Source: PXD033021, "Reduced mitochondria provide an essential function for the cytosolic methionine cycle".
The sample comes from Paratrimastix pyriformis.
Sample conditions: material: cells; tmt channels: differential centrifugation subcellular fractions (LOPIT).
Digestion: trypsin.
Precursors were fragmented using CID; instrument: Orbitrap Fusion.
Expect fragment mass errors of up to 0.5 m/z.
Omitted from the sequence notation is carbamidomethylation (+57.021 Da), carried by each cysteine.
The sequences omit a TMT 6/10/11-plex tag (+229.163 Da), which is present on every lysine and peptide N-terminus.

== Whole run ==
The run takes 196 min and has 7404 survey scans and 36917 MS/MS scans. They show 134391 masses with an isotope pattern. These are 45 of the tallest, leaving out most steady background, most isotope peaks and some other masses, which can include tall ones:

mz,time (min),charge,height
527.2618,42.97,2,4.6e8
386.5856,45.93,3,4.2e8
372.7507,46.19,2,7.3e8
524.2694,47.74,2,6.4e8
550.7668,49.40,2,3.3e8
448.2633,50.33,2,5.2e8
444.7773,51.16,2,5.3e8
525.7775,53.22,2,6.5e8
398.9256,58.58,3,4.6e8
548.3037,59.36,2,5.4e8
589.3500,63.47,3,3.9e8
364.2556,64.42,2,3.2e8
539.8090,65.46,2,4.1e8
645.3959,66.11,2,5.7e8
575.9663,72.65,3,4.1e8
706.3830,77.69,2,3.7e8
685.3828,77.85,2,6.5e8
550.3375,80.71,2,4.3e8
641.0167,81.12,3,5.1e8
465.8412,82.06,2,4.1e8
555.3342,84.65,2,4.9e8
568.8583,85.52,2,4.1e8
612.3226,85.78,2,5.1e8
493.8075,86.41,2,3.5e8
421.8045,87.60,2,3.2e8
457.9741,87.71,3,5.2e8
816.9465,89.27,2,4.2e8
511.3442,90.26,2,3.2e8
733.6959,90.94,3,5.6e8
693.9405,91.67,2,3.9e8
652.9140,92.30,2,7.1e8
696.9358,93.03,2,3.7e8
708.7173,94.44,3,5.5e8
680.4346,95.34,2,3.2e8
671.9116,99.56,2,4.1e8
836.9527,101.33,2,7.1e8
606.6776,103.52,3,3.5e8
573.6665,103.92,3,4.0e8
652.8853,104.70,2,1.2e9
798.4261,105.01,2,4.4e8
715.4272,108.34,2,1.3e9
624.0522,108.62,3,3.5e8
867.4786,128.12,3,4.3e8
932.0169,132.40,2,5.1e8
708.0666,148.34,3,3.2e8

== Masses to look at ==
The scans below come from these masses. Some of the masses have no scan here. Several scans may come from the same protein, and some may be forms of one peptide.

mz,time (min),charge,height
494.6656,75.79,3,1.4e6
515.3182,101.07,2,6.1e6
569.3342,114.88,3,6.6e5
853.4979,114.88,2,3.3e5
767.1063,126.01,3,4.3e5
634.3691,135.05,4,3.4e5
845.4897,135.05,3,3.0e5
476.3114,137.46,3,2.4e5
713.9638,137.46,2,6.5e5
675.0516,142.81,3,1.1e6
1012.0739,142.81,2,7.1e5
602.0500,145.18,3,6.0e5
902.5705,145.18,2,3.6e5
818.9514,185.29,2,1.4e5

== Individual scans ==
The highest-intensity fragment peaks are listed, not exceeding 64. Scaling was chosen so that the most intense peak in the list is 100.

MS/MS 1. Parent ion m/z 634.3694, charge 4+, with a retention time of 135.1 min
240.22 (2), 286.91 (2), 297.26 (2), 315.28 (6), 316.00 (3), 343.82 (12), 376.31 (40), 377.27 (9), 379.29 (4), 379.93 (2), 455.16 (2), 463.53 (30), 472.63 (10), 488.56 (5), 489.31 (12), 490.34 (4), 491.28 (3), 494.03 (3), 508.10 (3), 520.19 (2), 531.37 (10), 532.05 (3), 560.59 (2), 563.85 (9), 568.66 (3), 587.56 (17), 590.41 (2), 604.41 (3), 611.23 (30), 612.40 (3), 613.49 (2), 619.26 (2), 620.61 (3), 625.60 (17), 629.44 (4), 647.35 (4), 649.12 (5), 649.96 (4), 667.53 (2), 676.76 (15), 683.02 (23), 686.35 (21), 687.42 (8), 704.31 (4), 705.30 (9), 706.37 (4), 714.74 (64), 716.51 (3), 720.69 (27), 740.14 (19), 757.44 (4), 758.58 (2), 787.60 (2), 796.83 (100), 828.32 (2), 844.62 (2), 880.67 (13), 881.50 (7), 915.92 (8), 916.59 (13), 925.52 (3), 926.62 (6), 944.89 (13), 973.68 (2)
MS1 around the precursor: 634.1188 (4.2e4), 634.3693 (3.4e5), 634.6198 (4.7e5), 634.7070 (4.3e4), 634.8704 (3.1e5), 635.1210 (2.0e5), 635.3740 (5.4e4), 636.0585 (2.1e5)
Possible identities:
#1 LDMLAAVAAHQQLPAAGGTLK 99%
Source protein: DUF913 domain-containing protein (PAPYR_10854, A0ABQ8U504)
Peak annotations: 376.31 is y1 | 489.31 is y2 | 590.41 is y3 | 647.35 is y4 | 704.31 is y5 | 531.37 is y14(3+) | 740.14 is b12(2+) | 880.67 is b15(2+) | 915.92 is b16(2+) | 944.89 is b17(2+) | 629.44 is y4-18 | 686.35 is y5-18 | 757.44 is y6-18 | 315.28 is a1 | 472.63 is y8(2+) or b7(2+) | 796.83 is y14(2+) or b13(2+) | 377.27 is y1 isotope | 490.34 is y2 isotope | 758.58 is y6-18 isotope

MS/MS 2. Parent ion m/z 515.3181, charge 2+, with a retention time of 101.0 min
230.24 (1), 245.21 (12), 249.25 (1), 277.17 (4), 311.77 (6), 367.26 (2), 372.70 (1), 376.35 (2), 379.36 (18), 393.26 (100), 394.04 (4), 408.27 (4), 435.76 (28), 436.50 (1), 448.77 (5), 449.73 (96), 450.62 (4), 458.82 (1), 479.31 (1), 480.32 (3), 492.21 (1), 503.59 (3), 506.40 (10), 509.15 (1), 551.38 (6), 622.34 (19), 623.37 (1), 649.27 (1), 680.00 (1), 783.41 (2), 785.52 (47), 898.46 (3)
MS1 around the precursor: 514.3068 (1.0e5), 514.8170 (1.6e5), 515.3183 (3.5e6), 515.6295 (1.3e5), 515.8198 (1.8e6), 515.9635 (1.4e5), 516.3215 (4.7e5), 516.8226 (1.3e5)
Possible identities:
#1 HIAAYLL 99%
Source protein: Large subunit ribosomal protein LP2 (PAPYR_6855, A0ABQ8UFR8)
Peak annotations: 245.21 is y2 | 408.27 is y3 | 367.26 is b1 | 480.32 is b2 | 551.38 is b3 | 622.34 is b4 | 311.77 is b4(2+) | 785.52 is b5 | 393.26 is b5(2+) | 898.46 is b6 | 449.73 is b6(2+) | 506.40 is parent-18(2+) | 623.37 is b4 isotope

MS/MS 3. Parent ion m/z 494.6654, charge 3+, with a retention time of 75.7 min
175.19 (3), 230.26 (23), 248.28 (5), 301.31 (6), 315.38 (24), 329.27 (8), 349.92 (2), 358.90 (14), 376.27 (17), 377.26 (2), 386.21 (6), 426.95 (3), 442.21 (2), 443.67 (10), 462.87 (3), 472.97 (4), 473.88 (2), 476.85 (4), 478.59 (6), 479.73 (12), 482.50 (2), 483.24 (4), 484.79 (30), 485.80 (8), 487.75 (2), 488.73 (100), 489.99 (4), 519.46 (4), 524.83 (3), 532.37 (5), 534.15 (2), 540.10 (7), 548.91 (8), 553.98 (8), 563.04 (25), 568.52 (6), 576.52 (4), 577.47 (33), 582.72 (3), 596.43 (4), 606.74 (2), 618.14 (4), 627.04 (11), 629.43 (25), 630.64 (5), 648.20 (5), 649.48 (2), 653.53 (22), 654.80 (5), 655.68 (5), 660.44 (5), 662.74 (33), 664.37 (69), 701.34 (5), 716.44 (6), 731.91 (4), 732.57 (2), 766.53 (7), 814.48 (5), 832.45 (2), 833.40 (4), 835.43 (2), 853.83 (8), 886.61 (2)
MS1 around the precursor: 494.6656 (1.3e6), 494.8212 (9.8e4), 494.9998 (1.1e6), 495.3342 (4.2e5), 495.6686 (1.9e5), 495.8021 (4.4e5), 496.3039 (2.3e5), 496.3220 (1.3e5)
Possible identities: no reliable match

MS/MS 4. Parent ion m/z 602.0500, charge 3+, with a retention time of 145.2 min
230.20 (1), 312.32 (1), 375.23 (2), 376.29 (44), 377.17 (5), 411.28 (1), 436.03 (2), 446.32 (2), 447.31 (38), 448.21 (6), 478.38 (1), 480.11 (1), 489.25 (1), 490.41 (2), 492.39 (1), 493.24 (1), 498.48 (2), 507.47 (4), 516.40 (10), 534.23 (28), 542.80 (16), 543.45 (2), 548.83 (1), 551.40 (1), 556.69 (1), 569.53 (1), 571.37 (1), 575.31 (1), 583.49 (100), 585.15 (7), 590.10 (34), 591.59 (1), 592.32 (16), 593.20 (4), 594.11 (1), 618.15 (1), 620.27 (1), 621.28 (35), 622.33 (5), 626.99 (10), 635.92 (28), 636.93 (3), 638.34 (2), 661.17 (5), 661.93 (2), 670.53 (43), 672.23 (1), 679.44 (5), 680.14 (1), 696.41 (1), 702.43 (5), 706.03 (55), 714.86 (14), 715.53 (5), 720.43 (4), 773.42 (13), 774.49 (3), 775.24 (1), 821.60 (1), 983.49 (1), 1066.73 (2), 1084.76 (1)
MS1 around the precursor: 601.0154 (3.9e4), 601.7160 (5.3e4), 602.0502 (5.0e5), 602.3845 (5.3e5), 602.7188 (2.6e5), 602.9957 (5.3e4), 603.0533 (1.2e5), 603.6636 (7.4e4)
Possible identities:
#1 LFLVAPLTVSSAK 99%
Source protein: DUF913 domain-containing protein (PAPYR_10854, A0ABQ8U504)
Peak annotations: 376.29 is y1 | 447.31 is y2 | 534.23 is y3 | 621.28 is y4 | 720.43 is y5 | 516.40 is y8(2+) | 702.43 is b4 | 773.42 is b5 | 635.92 is b10(2+) | 679.44 is b11(2+) | 714.86 is b12(2+) | 507.47 is y8-18(2+) | 583.49 is b9-18(2+) | 626.99 is b10-18(2+) | 670.53 is b11-18(2+) | 706.03 is b12-18(2+) | 542.80 is b8(2+) or y9-18(2+) | 592.32 is b9(2+) or y10-18(2+) | 377.17 is y1 isotope | 448.21 is y2 isotope | 622.33 is y4 isotope | 774.49 is b5 isotope

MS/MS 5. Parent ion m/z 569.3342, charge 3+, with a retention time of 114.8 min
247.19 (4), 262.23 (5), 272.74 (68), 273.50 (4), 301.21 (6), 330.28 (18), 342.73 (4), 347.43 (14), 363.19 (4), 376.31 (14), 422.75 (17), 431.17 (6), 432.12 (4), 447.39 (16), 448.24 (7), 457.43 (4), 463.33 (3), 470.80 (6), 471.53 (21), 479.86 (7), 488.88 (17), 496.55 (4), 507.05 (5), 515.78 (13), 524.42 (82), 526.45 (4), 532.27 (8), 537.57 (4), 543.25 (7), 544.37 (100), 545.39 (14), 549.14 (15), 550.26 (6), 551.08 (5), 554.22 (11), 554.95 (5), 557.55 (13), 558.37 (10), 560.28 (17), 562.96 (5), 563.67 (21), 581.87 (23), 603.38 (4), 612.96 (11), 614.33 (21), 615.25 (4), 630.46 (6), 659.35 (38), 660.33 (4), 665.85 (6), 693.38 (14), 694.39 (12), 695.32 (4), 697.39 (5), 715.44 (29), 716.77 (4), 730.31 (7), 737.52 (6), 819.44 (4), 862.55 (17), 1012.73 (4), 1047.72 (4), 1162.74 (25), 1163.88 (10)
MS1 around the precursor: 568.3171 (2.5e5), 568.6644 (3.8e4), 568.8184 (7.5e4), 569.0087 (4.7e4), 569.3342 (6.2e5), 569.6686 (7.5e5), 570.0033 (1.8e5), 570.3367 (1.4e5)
Possible identities:
#1 LSALTFNADPAK 99%
Source protein: Protein kinase domain-containing protein (PAPYR_2555, A0ABQ8URF8)
Peak annotations: 376.31 is y1 | 447.39 is y2 | 544.37 is y3 | 272.74 is y3(2+) | 659.35 is y4 | 330.28 is y4(2+) | 730.31 is y5 | 603.38 is y9(2+) | 614.33 is b4 | 715.44 is b5 | 862.55 is b6 | 488.88 is b7(2+) | 1047.72 is b8 | 524.42 is b8(2+) | 1162.74 is b9 | 581.87 is b9(2+) | 665.85 is b11(2+) | 526.45 is y3-18 | 697.39 is b5-18 | 479.86 is b7-18(2+) | 422.75 is y6(2+) or b6-18(2+) | 515.78 is b8-18(2+) or b8-17(2+) | 563.67 is parent-18(3+) | 545.39 is y3 isotope | 615.25 is b4 isotope | 660.33 is y4 isotope | 1163.88 is b9 isotope

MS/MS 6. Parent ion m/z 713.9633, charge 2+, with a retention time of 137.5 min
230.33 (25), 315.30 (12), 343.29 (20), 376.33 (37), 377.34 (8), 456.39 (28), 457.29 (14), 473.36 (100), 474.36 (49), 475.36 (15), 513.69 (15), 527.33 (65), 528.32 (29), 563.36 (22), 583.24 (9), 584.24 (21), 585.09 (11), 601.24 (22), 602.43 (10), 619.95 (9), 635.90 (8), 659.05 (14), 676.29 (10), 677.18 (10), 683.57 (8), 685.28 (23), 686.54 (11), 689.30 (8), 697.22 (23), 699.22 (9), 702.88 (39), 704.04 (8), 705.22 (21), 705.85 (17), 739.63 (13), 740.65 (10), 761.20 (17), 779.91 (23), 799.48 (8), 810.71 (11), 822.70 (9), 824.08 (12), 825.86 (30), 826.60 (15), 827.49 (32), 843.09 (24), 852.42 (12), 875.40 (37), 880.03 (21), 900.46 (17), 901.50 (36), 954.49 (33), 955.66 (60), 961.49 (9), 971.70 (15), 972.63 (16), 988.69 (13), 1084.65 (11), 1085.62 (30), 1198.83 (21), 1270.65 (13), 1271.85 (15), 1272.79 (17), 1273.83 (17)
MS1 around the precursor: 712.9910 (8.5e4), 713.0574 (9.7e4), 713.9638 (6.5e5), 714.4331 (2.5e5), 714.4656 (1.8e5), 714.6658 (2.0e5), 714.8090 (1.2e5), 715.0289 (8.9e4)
Possible identities:
#1 ILAWLQPK 99%
Source protein: Protein kinase domain-containing protein (PAPYR_2555, A0ABQ8URF8)
Peak annotations: 376.33 is y1 | 473.36 is y2 | 601.24 is y3 | 900.46 is y5 | 971.70 is y6 | 1084.65 is y7 | 343.29 is b1 | 456.39 is b2 | 527.33 is b3 | 826.60 is b5 | 954.49 is b6 | 315.30 is a1 | 705.22 is parent-18(2+) | 377.34 is y1 isotope | 528.32 is b3 isotope | 602.43 is y3 isotope

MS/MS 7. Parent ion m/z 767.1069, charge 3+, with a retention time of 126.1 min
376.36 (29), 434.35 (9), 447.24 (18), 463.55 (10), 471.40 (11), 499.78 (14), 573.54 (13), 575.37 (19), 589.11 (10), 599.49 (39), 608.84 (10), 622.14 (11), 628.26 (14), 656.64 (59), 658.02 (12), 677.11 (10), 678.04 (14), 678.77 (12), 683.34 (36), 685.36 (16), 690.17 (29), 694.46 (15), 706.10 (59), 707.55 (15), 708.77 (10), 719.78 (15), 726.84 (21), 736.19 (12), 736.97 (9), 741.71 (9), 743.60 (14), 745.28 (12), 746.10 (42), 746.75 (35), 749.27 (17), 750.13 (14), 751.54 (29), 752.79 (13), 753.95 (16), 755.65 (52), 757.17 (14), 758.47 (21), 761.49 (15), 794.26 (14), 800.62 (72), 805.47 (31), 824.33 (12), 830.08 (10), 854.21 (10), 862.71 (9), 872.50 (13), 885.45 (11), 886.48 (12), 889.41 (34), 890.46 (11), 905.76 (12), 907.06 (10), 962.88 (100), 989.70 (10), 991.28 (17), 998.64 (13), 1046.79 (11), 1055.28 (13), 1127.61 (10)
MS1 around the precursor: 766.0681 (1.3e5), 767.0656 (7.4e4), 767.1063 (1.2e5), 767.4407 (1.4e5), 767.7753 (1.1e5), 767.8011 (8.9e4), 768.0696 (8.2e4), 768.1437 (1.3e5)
Possible identities:
#1 ENVISILQAGGVQADQAK 99%
Source protein: Large subunit ribosomal protein LP2 (PAPYR_6855, A0ABQ8UFR8)
Peak annotations: 376.36 is y1 | 447.24 is y2 | 575.37 is y3 | 889.41 is y6 | 685.36 is b4 | 885.45 is b6 | 998.64 is b7 | 599.49 is b9(2+) | 656.64 is b11(2+) | 706.10 is b12(2+) | 805.47 is b14(2+) | 962.88 is b17(2+) | 890.46 is y6 isotope

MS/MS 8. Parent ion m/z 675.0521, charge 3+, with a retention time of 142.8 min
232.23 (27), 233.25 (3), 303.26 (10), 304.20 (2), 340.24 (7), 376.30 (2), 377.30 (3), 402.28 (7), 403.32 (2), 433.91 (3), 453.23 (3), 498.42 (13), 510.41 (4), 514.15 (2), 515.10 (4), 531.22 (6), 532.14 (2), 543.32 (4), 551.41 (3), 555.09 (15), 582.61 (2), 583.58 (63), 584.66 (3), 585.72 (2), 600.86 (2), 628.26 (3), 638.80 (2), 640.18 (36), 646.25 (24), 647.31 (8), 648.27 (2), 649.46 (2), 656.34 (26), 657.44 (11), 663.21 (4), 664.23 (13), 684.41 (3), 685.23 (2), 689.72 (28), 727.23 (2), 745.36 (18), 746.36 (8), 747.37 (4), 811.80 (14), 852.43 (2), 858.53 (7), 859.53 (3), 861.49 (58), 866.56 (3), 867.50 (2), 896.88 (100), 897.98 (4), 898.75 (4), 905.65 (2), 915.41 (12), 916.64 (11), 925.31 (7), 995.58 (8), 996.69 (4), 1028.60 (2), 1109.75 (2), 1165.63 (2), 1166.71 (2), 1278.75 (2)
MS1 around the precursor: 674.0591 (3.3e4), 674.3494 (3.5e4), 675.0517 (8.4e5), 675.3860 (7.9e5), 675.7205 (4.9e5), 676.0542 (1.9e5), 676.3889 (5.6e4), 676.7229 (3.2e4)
Possible identities:
#1 GQGALPLELGLVDEVAGR 99%
Source protein: DUF913 domain-containing protein (PAPYR_10854, A0ABQ8U504)
Peak annotations: 232.23 is y2 | 303.26 is y3 | 402.28 is y4 | 531.22 is y5 | 646.25 is y6 | 745.36 is y7 | 858.53 is y8 | 915.41 is y9 | 1028.60 is y10 | 684.41 is y13(2+) | 543.32 is b4 | 656.34 is b5 | 866.56 is b7 | 995.58 is b8 | 498.42 is b8(2+) | 555.09 is b9(2+) | 1165.63 is b10 | 583.58 is b10(2+) | 1278.75 is b11 | 640.18 is b11(2+) | 689.72 is b12(2+) | 811.80 is b14(2+) | 861.49 is b15(2+) | 896.88 is b16(2+) | 403.32 is y4 isotope | 532.14 is y5 isotope | 647.31 is y6 isotope | 657.44 is b5 isotope | 746.36 is y7 isotope | 859.53 is y8 isotope | 867.50 is b7 isotope | 996.69 is b8 isotope | 1166.71 is b10 isotope

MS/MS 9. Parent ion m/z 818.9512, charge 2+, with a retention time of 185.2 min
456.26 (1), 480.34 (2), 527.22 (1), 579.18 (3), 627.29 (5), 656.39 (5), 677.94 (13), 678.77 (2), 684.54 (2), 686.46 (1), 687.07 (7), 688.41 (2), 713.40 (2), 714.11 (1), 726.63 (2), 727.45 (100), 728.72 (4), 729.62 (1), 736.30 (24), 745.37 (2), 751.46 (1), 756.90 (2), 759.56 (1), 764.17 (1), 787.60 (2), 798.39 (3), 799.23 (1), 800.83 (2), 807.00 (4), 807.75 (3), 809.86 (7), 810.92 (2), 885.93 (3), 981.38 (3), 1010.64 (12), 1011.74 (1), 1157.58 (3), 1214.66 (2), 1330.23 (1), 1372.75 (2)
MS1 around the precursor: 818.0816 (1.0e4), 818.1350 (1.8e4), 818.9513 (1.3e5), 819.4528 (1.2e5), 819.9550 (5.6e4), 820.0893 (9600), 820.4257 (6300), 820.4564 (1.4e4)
Possible identities:
#1 ILAEPAWFGGTVF 98%
Source protein: DUF913 domain-containing protein (PAPYR_10854, A0ABQ8U504)
Peak annotations: 627.29 is y6 | 981.38 is y9 | 656.39 is b4 | 1010.64 is b7 | 1157.58 is b8 | 809.86 is parent-18(2+) | 1011.74 is b7 isotope

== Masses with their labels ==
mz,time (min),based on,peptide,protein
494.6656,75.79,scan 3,unassigned,-
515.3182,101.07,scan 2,HIAAYLL,Large subunit ribosomal protein LP2 (A0ABQ8UFR8)
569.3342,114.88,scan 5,LSALTFNADPAK,Protein kinase domain-containing protein (A0ABQ8URF8)
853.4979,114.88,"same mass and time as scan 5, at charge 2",LSALTFNADPAK,Protein kinase domain-containing protein (A0ABQ8URF8)
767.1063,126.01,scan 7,ENVISILQAGGVQADQAK,Large subunit ribosomal protein LP2 (A0ABQ8UFR8)
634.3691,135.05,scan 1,LDMLAAVAAHQQLPAAGGTLK,DUF913 domain-containing protein (A0ABQ8U504)
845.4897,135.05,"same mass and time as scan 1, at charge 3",LDMLAAVAAHQQLPAAGGTLK,DUF913 domain-containing protein (A0ABQ8U504)
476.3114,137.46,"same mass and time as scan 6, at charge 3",ILAWLQPK,Protein kinase domain-containing protein (A0ABQ8URF8)
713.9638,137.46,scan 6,ILAWLQPK,Protein kinase domain-containing protein (A0ABQ8URF8)
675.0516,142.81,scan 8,GQGALPLELGLVDEVAGR,DUF913 domain-containing protein (A0ABQ8U504)
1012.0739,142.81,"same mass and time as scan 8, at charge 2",GQGALPLELGLVDEVAGR,DUF913 domain-containing protein (A0ABQ8U504)
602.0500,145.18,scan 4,LFLVAPLTVSSAK,DUF913 domain-containing protein (A0ABQ8U504)
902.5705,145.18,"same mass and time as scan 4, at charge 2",LFLVAPLTVSSAK,DUF913 domain-containing protein (A0ABQ8U504)
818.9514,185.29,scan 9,ILAEPAWFGGTVF,DUF913 domain-containing protein (A0ABQ8U504)

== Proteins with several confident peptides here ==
- Scans 1, 4, 8 and 9: 4 peptides of DUF913 domain-containing protein (PAPYR_10854, A0ABQ8U504). These scans cover residues 143-155, 181-201, 490-507 and 594-606 of its 715 residues.
- Scans 2 and 7: 2 peptides of Large subunit ribosomal protein LP2 (PAPYR_6855, A0ABQ8UFR8). These scans cover residues 76-82 and 94-111 of its 185 residues.
- Scans 5 and 6: 2 peptides of Protein kinase domain-containing protein (PAPYR_2555, A0ABQ8URF8). These scans cover residues 291-298 and 550-561 of its 842 residues.